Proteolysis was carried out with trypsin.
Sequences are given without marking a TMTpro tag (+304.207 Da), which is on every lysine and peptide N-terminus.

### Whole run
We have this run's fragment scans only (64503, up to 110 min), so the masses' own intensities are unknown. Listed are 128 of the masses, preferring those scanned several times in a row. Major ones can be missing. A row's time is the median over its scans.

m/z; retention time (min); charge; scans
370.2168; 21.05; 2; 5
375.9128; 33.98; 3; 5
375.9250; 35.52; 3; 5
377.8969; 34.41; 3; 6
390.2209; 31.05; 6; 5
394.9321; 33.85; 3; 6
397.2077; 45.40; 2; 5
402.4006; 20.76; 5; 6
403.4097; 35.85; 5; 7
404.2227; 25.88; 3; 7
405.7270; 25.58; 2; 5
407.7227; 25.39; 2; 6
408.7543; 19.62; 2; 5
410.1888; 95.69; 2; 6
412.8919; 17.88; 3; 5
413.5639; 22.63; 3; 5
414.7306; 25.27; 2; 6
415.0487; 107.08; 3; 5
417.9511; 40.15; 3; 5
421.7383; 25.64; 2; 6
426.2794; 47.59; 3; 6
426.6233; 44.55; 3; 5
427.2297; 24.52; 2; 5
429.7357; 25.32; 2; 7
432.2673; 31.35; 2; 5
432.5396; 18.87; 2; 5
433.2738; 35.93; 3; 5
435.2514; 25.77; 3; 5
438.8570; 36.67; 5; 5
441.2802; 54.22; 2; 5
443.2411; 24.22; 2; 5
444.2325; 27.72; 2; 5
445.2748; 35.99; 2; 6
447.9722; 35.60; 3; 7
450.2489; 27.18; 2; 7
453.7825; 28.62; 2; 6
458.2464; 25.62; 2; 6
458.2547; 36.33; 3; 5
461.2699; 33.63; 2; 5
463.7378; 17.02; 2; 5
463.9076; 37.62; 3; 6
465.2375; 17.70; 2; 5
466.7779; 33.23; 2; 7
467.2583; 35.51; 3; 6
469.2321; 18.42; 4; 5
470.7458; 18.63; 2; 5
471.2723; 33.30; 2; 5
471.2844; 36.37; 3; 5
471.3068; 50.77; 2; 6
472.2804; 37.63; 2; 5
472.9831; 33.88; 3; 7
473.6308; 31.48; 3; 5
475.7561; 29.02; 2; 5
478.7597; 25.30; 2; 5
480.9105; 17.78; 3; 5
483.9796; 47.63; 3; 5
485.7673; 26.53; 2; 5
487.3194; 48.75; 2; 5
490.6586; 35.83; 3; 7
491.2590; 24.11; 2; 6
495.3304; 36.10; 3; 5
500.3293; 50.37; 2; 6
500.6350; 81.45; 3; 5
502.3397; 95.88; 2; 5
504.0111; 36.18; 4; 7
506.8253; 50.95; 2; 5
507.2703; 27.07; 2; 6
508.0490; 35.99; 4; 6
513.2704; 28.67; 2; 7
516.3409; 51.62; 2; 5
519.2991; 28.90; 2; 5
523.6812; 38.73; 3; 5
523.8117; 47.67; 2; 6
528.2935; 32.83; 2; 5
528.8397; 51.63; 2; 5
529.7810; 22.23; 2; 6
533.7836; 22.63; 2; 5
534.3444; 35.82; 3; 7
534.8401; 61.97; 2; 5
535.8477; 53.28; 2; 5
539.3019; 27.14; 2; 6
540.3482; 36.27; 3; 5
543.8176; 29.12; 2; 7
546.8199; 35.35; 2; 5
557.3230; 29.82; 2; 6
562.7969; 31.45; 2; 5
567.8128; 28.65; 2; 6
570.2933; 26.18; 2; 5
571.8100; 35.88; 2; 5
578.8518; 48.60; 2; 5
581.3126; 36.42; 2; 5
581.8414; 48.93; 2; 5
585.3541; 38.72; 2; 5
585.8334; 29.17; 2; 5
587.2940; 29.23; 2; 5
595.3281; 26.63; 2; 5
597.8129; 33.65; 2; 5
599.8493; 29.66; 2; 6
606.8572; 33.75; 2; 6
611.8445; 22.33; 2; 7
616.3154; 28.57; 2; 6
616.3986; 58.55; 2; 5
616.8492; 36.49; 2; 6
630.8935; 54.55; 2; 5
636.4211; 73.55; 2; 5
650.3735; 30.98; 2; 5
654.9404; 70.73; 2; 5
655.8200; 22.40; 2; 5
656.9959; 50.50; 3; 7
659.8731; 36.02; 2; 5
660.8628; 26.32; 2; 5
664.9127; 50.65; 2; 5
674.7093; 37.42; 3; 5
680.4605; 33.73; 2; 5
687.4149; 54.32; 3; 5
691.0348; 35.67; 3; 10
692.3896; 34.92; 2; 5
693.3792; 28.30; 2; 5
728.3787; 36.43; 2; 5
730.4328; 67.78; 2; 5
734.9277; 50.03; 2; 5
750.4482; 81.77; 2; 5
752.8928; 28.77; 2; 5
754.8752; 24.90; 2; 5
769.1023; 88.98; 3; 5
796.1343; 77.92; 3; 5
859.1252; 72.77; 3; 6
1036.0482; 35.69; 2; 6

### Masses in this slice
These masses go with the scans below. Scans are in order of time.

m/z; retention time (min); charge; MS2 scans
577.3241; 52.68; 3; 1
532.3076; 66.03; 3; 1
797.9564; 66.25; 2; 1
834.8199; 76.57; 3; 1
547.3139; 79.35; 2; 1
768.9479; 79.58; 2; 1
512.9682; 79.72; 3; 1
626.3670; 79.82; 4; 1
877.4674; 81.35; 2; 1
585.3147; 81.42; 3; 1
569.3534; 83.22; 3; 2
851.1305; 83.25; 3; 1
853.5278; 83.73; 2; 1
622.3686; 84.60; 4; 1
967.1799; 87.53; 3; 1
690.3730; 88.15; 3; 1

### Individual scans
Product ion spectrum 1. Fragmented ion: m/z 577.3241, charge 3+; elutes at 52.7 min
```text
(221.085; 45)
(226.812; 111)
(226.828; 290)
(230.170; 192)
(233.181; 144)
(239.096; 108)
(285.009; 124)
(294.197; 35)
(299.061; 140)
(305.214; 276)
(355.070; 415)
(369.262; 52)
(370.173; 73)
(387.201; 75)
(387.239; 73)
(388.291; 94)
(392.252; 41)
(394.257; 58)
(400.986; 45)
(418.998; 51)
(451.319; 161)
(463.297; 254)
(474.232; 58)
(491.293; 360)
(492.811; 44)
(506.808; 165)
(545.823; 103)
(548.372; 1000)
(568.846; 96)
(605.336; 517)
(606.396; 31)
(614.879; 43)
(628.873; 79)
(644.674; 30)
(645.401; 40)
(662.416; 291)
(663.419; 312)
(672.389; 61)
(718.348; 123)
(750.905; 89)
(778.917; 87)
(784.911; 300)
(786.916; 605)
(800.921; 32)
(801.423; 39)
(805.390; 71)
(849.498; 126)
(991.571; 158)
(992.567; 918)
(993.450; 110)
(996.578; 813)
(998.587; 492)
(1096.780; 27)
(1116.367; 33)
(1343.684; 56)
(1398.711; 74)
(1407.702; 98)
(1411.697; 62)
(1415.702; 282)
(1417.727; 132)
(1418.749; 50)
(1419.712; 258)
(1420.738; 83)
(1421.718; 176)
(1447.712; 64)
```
Assigned peaks:
- 305.214: cleaved tag
- 369.262: b1^2+
- 370.173: y3-NH3
- 387.201: y3
- 463.297: b3^2+
- 474.232: y4
- 506.808: b4^2+
- 628.873: b6^2+
- 672.389: b7^2+
- 718.348: y6
- 805.390: y7
- 993.450: y9
Best hit: KGMSPFSPDR
How sure: good

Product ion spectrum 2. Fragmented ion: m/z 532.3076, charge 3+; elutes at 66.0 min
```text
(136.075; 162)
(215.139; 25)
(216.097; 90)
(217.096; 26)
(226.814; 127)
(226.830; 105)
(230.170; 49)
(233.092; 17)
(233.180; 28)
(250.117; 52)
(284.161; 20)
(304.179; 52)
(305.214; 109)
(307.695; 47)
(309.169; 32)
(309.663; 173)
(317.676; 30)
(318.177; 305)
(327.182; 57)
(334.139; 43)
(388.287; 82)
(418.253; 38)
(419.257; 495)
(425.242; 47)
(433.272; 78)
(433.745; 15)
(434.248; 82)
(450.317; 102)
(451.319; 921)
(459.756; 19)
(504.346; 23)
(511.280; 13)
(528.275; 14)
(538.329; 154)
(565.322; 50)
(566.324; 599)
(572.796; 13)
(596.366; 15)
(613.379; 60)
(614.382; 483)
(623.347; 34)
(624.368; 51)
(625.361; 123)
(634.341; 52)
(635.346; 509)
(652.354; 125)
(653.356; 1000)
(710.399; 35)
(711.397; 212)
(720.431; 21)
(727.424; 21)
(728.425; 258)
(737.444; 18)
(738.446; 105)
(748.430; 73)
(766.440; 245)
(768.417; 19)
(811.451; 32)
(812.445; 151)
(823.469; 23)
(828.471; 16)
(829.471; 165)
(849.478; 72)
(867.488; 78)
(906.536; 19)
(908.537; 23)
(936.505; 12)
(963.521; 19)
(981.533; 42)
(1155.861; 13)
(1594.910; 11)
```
Assigned peaks:
- 136.075: Y immonium
- 215.139: int. IT
- 216.097: int. TN
- 305.214: cleaved tag
- 307.695: y2^2+
- 419.257: b1
- 451.319: y1
- 538.329: a2
- 566.324: b2
- 614.382: y2
- 625.361: a3
- 635.346: b3-H2O
- 653.356: b3
- 711.397: y3-NH3
- 728.425: y3
- 738.446: a4
- 748.430: b4-H2O
- 766.440: b4
- 812.445: y4-NH3
- 829.471: y4
- 849.478: b5-H2O
- 867.488: b5
- 963.521: b6-H2O
- 981.533: b6
- 1594.910: precursor
Best hit: NFSITNYK
How sure: firm

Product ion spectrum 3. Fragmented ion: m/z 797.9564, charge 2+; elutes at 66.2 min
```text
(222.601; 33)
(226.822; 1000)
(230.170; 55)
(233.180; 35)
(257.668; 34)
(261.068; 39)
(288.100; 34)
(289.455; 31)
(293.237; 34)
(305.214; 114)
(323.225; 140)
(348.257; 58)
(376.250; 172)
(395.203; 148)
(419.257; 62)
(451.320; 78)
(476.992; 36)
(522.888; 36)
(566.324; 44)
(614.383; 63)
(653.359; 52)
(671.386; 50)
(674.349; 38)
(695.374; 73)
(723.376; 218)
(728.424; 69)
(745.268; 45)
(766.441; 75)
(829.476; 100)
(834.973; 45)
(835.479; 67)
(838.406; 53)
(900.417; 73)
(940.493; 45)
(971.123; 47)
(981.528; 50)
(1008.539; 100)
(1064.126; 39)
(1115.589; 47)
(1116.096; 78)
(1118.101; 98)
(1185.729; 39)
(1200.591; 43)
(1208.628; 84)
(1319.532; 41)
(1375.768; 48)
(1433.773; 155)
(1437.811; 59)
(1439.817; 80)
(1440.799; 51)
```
Same neutral mass as scan 2, at another charge and at about the same time. The peaks in common include that scan's b2, b3, b4, b6, y1, y2, y3 and y4.
Assigned peaks:
- 305.214: cleaved tag
- 419.257: b1
- 451.320: y1
- 566.324: b2
- 614.383: y2
- 653.359: b3
- 728.424: y3
- 766.441: b4
- 829.476: y4
- 981.528: b6
Best hit: NFSITNYK
How sure: good

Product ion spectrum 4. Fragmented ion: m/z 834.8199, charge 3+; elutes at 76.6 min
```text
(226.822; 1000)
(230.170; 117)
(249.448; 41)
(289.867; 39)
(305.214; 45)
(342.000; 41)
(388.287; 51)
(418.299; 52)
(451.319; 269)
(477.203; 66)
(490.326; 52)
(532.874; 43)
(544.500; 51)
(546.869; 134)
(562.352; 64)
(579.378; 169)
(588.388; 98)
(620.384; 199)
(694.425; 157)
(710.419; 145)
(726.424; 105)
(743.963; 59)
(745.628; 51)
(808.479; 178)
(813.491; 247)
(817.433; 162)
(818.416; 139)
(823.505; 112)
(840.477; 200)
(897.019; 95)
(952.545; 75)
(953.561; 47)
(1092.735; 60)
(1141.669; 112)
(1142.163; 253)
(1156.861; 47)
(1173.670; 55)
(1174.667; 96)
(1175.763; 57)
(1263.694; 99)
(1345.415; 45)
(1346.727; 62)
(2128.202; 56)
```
Assigned peaks:
- 305.214: cleaved tag
- 418.299: b1
- 451.319: y1
- 490.326: b3^2+
- 546.869: b4^2+
- 562.352: y2-NH3
- 579.378: y2
- 620.384: b5^2+
- 710.419: y3
- 726.424: b7^2+
- 813.491: precursor-CH4SO^3+
- 818.416: y11-NH3^2+
- 823.505: y4
- 840.477: b9^2+
- 897.019: b10^2+
- 952.545: y5
- 1092.735: b4
- 1175.763: b5-CH4SO
- 1263.694: y8
- 1346.727: y9-CH4SO
Best hit: LKELM(+15.99)PDVELMQK
How sure: firm

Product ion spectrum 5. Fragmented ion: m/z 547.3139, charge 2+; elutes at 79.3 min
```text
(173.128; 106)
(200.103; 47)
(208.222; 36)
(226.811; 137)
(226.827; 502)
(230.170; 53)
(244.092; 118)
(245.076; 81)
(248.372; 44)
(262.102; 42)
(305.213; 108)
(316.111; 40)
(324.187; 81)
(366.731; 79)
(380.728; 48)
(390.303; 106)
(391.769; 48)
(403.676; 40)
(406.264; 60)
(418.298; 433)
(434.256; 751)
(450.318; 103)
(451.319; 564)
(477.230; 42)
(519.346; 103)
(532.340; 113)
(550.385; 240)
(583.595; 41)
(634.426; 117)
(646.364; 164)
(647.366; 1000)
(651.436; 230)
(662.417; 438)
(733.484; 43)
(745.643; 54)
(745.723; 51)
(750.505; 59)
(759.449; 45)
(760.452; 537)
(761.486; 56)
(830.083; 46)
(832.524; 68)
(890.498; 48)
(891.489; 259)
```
Assigned peaks: none
Best hit: none found
A peptide near this m/z would explain some peaks: LNDIMVTVK (3+), giving y1 451.319, b2 532.340, y2 550.385, b3 647.366, y3 651.436, y4 750.505, b4 760.452, b5 891.489

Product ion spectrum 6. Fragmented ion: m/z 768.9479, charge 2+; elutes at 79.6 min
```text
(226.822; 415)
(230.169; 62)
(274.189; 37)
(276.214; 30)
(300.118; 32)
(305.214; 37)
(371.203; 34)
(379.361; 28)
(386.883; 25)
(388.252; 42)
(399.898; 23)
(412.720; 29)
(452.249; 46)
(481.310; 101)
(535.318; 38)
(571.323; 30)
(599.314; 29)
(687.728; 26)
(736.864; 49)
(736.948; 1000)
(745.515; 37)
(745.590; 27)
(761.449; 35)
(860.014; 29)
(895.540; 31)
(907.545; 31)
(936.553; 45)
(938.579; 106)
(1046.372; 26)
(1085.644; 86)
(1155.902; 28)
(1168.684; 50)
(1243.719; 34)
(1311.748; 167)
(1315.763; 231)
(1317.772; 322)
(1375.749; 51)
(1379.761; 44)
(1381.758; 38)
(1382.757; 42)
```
Assigned peaks:
- 274.189: y2
- 305.214: cleaved tag
- 371.203: y3-NH3
- 452.249: b1
- 535.318: b2-CH4SO
- 571.323: a2
- 599.314: b2
- 736.948: precursor-CH4SO^2+
- 938.579: y8
- 1085.644: y9
Best hit: M(+15.99)FPQILVNVR
How sure: good

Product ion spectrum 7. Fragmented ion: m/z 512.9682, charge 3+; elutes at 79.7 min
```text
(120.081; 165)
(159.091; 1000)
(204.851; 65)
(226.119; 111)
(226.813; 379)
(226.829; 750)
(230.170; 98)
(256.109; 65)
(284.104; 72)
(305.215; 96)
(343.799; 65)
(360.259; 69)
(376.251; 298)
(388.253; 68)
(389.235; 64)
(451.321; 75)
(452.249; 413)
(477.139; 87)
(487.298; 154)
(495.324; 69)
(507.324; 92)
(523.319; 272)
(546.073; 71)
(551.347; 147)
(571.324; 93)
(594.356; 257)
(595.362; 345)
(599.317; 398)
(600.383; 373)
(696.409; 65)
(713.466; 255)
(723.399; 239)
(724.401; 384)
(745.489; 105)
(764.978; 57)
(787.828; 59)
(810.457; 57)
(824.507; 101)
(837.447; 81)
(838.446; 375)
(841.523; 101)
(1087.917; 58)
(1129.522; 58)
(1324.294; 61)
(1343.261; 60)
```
Assigned peaks:
- 120.081: F immonium
- 305.215: cleaved tag
- 452.249: b1
- 487.298: y4
- 571.324: a2
- 599.317: b2
- 600.383: y5
- 713.466: y6
- 841.523: y7
Best hit: M(+15.99)FPQILVNVR
How sure: firm

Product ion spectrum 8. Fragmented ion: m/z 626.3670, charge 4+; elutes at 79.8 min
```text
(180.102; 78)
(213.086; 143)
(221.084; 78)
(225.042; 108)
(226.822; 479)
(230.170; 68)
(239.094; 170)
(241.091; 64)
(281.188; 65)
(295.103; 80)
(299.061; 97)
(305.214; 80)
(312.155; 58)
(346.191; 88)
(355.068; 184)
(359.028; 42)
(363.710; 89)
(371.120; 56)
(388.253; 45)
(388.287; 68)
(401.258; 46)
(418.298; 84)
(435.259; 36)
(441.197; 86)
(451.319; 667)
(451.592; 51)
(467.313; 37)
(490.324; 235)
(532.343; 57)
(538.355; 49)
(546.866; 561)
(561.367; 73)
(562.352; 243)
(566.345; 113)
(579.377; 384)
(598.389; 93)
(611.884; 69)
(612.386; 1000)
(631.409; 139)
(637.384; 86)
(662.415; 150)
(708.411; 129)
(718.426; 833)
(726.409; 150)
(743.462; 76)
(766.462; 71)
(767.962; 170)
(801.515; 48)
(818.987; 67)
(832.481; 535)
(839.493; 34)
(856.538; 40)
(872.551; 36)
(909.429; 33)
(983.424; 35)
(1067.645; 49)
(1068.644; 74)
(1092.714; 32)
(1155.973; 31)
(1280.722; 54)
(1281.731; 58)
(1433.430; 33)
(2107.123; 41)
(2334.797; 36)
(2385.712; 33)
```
Same neutral mass as scan 4, at another charge, but 3 min later. A modification may sit on another residue here, which would move the fragments between the two sites. Recurring here: scan 4's b1, b3^2+, b4^2+, y1 and y2.
Assigned peaks:
- 213.086: int. PD
- 305.214: cleaved tag
- 312.155: int. PDV
- 363.710: y3^2+
- 418.298: b1
- 441.197: int. PDVE
- 451.319: y1
- 490.324: b3^2+
- 538.355: b4-NH3^2+
- 546.866: b4^2+
- 561.367: y2-H2O
- 562.352: y2-NH3
- 579.377: y2
- 612.386: b5^2+
- 662.415: y3-CH4SO
- 718.426: b7^2+
- 726.409: y3
- 767.962: b8^2+
- 832.481: b9^2+
- 839.493: y4
Best hit: LKELMPDVELM(+15.99)QK
How sure: firm

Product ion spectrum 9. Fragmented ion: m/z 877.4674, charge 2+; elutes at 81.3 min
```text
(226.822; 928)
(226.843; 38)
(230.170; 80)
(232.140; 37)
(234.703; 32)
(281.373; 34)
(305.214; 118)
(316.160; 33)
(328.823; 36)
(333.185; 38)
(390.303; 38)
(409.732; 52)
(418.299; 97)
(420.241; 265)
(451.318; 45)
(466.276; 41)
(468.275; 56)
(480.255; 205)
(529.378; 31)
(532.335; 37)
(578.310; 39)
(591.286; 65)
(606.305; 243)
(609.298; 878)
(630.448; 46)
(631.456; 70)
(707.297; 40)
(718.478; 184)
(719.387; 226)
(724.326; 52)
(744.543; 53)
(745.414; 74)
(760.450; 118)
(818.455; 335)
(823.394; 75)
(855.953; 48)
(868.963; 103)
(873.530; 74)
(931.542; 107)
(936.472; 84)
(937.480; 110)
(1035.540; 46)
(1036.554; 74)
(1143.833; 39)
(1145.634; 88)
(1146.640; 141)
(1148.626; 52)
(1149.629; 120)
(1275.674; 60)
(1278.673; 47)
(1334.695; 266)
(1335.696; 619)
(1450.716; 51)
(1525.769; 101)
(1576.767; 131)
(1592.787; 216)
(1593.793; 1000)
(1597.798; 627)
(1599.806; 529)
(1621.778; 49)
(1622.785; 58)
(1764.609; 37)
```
Assigned peaks:
- 232.140: y2
- 305.214: cleaved tag
- 316.160: y3-NH3
- 333.185: y3
- 420.241: b1
- 480.255: y4
- 578.310: a3
- 591.286: y5-H2O
- 606.305: b3
- 609.298: y5
- 707.297: y6-NH3
- 719.387: b4
- 724.326: y6
- 818.455: b5
- 823.394: y7
- 931.542: b6
- 936.472: y8
- 1035.540: y9
- 1145.634: b8
- 1148.626: y10
- 1334.695: y12
Best hit: DGEIVIVDEFTGR
How sure: firm

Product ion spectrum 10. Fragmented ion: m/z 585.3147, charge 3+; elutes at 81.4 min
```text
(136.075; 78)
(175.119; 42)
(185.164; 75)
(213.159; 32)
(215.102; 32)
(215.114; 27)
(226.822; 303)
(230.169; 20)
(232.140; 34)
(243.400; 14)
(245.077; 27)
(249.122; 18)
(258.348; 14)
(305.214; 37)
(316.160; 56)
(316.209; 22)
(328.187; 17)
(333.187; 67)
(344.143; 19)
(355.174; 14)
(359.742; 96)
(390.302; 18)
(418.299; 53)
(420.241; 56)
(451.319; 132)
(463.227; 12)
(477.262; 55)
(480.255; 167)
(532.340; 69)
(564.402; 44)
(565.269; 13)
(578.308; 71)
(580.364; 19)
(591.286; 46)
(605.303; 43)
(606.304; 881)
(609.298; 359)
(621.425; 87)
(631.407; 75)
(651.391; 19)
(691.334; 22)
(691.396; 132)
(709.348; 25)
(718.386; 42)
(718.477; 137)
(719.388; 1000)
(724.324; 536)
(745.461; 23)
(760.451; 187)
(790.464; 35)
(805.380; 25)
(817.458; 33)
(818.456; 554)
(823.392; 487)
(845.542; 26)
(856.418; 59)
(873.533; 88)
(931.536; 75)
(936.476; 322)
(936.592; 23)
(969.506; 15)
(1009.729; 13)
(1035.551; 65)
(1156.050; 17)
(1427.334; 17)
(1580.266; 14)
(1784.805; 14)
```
The same neutral mass as scan 9, at another charge and at about the same time. Shared peaks include scan 9's y2, y3, y4, y5, y6, y7, y8 and y9.
Assigned peaks:
- 175.119: y1
- 185.164: int. IV-CO
- 213.159: int. IV
- 215.102: int. VD
- 215.114: y2-NH3
- 232.140: y2
- 245.077: int. DE
- 249.122: int. FT
- 305.214: cleaved tag
- 316.160: y3-NH3
- 328.187: int. IVD
- 333.187: y3
- 344.143: int. VDE
- 420.241: b1
- 463.227: y4-NH3
- 477.262: b2
- 480.255: y4
- 578.308: a3
- 591.286: y5-H2O
- 606.304: b3
- 609.298: y5
- 691.396: a4
- 719.388: b4
- 724.324: y6
- 790.464: a5
- 805.380: y7-H2O
- 818.456: b5
- 823.392: y7
- 931.536: b6
- 936.476: y8
- 1035.551: y9
Best hit: DGEIVIVDEFTGR
How sure: firm
Likely interfering peptide: LNVELYPGLK (3+), giving y1 451.319, b2 532.340, y2 564.402, y3 621.425, b3 631.407, y4 718.477, b4 760.451, b5 873.533

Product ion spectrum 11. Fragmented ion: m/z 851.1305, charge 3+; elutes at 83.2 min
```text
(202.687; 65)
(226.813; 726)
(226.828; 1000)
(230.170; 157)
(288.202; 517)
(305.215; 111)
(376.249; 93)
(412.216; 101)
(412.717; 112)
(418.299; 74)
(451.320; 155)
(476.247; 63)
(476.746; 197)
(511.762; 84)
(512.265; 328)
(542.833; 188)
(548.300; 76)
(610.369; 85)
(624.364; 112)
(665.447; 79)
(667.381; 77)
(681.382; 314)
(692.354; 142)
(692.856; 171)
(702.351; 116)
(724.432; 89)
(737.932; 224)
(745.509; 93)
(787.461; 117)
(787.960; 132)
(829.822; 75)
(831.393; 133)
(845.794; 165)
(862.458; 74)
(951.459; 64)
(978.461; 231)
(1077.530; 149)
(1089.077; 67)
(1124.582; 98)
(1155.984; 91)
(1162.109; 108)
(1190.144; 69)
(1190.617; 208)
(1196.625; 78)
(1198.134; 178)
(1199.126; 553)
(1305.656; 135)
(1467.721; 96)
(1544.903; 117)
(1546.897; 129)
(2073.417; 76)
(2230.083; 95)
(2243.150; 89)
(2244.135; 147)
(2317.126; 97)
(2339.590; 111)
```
Assigned peaks:
- 288.202: y2
- 305.215: cleaved tag
- 376.249: b1
- 542.833: b4^2+
- 624.364: b5^2+
- 681.382: b6^2+
- 702.351: y6
- 737.932: b7^2+
- 787.461: b8^2+
- 787.960: b8^2+ isotope
- 831.393: y7
- 978.461: y8
- 1077.530: y9
- 1190.617: y10
- 1467.721: y12
Best hit: AEKFYNLVFENQGDLR
How sure: firm

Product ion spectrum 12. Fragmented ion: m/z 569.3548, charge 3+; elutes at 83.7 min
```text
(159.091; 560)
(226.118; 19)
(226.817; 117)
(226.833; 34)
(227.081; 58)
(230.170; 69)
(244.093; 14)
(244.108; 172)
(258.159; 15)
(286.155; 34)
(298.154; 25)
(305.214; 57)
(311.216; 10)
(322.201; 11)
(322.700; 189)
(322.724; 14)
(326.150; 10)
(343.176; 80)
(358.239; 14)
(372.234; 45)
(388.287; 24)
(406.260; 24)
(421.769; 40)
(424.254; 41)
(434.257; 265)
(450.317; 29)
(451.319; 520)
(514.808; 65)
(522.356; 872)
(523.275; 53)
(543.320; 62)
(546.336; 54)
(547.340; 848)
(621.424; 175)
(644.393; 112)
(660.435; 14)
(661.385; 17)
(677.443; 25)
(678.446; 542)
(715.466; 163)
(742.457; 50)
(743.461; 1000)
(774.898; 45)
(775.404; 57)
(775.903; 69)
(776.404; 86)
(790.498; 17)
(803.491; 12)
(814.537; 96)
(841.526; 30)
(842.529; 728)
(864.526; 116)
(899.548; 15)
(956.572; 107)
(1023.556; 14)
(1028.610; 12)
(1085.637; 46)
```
Assigned peaks:
- 159.091: W immonium
- 244.108: int. WG
- 258.159: int. VW-CO
- 286.155: int. VW
- 305.214: cleaved tag
- 311.216: y3^2+
- 343.176: int. VWG
- 406.260: a1
- 424.254: y5-NH3^2+
- 434.257: b1
- 451.319: y1
- 522.356: y2
- 547.340: b2
- 621.424: y3
- 644.393: b3
- 660.435: y4-H2O
- 678.446: y4
- 715.466: a4
- 743.461: b4
- 814.537: a5
- 842.529: b5
- 864.526: y5
- 1028.610: b6
- 1085.637: b7
Best hit: ELPVVWGVAK
How sure: firm

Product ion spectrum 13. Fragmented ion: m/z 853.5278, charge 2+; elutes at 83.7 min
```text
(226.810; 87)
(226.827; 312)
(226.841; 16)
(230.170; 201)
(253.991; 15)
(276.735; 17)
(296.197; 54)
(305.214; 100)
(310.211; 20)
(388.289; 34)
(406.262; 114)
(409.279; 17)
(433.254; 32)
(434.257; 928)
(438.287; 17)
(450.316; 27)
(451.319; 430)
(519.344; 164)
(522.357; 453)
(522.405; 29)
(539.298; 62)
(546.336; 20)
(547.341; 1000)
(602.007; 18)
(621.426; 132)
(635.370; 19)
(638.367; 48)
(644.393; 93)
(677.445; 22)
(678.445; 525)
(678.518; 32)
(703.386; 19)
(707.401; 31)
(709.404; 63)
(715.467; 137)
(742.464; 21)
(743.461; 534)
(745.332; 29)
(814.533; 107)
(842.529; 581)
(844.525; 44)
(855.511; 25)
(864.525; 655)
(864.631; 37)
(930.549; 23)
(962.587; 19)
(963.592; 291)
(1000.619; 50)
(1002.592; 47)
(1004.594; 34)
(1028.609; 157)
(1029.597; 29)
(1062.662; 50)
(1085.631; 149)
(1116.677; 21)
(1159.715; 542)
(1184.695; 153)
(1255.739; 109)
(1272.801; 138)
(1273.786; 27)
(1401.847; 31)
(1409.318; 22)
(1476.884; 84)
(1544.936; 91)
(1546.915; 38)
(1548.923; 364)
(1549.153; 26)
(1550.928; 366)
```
Same neutral mass as scan 12, in a different charge state and at about the same time. Recurring here: that scan's b5, b6, b7, y1, y2, y3, y4 and y5.
Assigned peaks:
- 296.197: int. PVV
- 305.214: cleaved tag
- 310.211: int. LPV
- 406.262: a1
- 409.279: int. LPVV
- 434.257: b1
- 451.319: y1
- 519.344: a2
- 522.357: y2
- 539.298: int. PVVWG
- 547.341: b2
- 621.426: y3
- 638.367: int. PVVWGV
- 644.393: b3
- 678.445: y4
- 715.467: a4
- 743.461: b4
- 814.533: a5
- 842.529: b5
- 844.525: precursor-H2O^2+
- 864.525: y5
- 963.592: y6
- 1000.619: a6
- 1028.609: b6
- 1062.662: y7
- 1085.631: b7
- 1159.715: y8
- 1184.695: b8
- 1255.739: b9
- 1272.801: y9
Best hit: ELPVVWGVAK
How sure: firm

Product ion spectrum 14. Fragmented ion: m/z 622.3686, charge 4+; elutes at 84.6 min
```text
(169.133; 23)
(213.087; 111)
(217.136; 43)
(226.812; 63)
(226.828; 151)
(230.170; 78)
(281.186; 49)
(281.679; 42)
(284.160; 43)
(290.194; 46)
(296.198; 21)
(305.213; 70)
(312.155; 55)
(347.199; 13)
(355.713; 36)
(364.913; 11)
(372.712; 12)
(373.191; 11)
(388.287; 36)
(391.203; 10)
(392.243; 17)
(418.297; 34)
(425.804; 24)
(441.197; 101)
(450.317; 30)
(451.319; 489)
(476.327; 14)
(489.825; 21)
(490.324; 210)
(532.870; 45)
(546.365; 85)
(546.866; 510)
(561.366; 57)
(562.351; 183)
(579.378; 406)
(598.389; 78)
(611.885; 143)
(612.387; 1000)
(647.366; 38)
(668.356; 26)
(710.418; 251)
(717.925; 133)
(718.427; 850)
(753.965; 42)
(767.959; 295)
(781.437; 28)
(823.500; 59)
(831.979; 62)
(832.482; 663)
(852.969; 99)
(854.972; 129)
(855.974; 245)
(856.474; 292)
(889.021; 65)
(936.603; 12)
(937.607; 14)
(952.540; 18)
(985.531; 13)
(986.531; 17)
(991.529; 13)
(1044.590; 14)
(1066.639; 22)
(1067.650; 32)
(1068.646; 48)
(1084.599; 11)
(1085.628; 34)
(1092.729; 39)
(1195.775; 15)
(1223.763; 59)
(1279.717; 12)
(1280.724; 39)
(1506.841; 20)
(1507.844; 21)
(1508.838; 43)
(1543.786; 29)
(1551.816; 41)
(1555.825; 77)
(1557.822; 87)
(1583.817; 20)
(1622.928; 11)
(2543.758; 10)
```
Against scan 4, the neutral mass is about 15.99 Da lighter. Recurring here: that scan's b3^2+, b4, b4^2+, y1, y2, y3, y4 and y5. Shifted by that mass, divided by the ion's charge: scan 4's b5^2+ to 612.387, b7^2+ to 718.427, b9^2+ to 832.482, b10^2+ to 889.021.
Assigned peaks:
- 213.087: int. PD
- 281.679: y2-NH3^2+
- 290.194: y2^2+
- 305.213: cleaved tag
- 312.155: int. PDV
- 347.199: y3-NH3^2+
- 355.713: y3^2+
- 373.191: int. LMQ
- 418.297: b1
- 425.804: b2^2+
- 441.197: int. PDVE
- 451.319: y1
- 490.324: b3^2+
- 546.866: b4^2+
- 561.366: y2-H2O
- 562.351: y2-NH3
- 579.378: y2
- 612.387: b5^2+
- 710.418: y3
- 718.427: b7^2+
- 767.959: b8^2+
- 823.500: y4
- 832.482: b9^2+
- 889.021: b10^2+
- 952.540: y5
- 1092.729: b4
- 1195.775: a5
- 1223.763: b5
Best hit: LKELMPDVELMQK
How sure: firm

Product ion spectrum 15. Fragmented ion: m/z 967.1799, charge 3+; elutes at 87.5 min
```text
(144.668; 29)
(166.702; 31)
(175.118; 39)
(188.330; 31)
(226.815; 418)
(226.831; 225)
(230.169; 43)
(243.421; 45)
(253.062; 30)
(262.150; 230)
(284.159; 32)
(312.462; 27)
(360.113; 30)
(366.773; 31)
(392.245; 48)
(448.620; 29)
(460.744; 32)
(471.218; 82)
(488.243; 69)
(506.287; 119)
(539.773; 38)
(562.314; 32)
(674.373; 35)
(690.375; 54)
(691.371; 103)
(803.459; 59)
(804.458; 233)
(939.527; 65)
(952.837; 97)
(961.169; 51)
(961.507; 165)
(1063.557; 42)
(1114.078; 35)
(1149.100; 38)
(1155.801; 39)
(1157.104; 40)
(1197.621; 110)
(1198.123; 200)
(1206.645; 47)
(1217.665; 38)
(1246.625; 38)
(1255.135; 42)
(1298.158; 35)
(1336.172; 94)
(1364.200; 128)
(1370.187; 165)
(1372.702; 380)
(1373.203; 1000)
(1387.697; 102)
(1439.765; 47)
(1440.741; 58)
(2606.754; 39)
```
Assigned peaks:
- 175.118: y1
- 262.150: y2
- 392.245: b1
- 471.218: y4-NH3
- 488.243: y4
- 506.287: b2
- 674.373: b4
- 961.169: precursor-H2O^3+
- 961.507: precursor-NH3^3+
- 1149.100: y21^2+
- 1157.104: b19^2+
- 1197.621: y22^2+
- 1198.123: b20-NH3^2+
- 1206.645: b20^2+
- 1439.765: y13-NH3
Best hit: SNPATYTGVFTPVRELFAGVPESR
How sure: good

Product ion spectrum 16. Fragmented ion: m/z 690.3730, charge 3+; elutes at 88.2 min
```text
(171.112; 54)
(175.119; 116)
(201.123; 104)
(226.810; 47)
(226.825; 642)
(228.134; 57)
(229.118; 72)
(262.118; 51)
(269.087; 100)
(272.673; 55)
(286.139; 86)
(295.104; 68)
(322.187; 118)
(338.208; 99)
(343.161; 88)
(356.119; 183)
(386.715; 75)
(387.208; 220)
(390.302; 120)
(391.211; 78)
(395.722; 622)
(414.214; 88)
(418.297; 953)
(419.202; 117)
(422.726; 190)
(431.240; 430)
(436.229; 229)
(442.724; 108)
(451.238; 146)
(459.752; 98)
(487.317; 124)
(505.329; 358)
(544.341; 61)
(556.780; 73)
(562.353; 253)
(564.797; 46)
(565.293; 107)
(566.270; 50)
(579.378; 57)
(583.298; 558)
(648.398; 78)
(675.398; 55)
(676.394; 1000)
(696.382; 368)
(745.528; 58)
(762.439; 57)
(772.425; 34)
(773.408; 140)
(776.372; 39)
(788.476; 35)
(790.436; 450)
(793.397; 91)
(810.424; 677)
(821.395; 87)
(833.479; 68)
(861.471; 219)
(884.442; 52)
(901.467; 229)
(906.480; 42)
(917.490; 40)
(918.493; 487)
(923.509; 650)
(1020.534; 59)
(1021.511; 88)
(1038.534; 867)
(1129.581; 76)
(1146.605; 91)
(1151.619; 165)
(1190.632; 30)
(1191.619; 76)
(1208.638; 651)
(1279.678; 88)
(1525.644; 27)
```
Assigned peaks:
- 171.112: int. GL
- 175.119: y1
- 201.123: int. LD-CO
- 228.134: int. LN
- 229.118: int. LD
- 262.118: int. FN
- 286.139: int. GLD
- 322.187: y2
- 343.161: int. DLN
- 390.302: a1
- 418.297: b1
- 419.202: y3-NH3
- 436.229: y3
- 487.317: b2-H2O
- 505.329: b2
- 544.341: b3-H2O
- 562.353: b3
- 566.270: y4-NH3
- 583.298: y4
- 648.398: a4
- 676.394: b4
- 696.382: y5
- 762.439: a5
- 772.425: b5-H2O
- 773.408: b5-NH3
- 790.436: b5
- 793.397: y6-NH3
- 810.424: y6
- 833.479: a6
- 861.471: b6
- 901.467: b7-NH3
- 906.480: y7-NH3
- 918.493: b7
- 923.509: y7
- 1021.511: y8-NH3
- 1038.534: y8
- 1129.581: b9-NH3
- 1146.605: b9
- 1151.619: y9
- 1190.632: y10-H2O
- 1191.619: y10-NH3
- 1208.638: y10
- 1279.678: y11
Best hit: ISGNNAGLDLNLFNFR
How sure: firm

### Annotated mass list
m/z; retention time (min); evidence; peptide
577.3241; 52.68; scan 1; KGMSPFSPDR
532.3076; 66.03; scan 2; NFSITNYK
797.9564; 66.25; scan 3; NFSITNYK
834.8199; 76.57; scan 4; LKELM(+15.99)PDVELMQK
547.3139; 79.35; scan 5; not assigned
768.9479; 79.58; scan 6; M(+15.99)FPQILVNVR
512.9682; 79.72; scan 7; M(+15.99)FPQILVNVR
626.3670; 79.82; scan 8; LKELMPDVELM(+15.99)QK
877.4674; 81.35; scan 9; DGEIVIVDEFTGR
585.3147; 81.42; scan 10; DGEIVIVDEFTGR
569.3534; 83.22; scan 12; ELPVVWGVAK
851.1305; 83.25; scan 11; AEKFYNLVFENQGDLR
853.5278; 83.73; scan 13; ELPVVWGVAK
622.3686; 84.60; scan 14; LKELMPDVELMQK
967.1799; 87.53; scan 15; SNPATYTGVFTPVRELFAGVPESR
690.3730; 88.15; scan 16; ISGNNAGLDLNLFNFR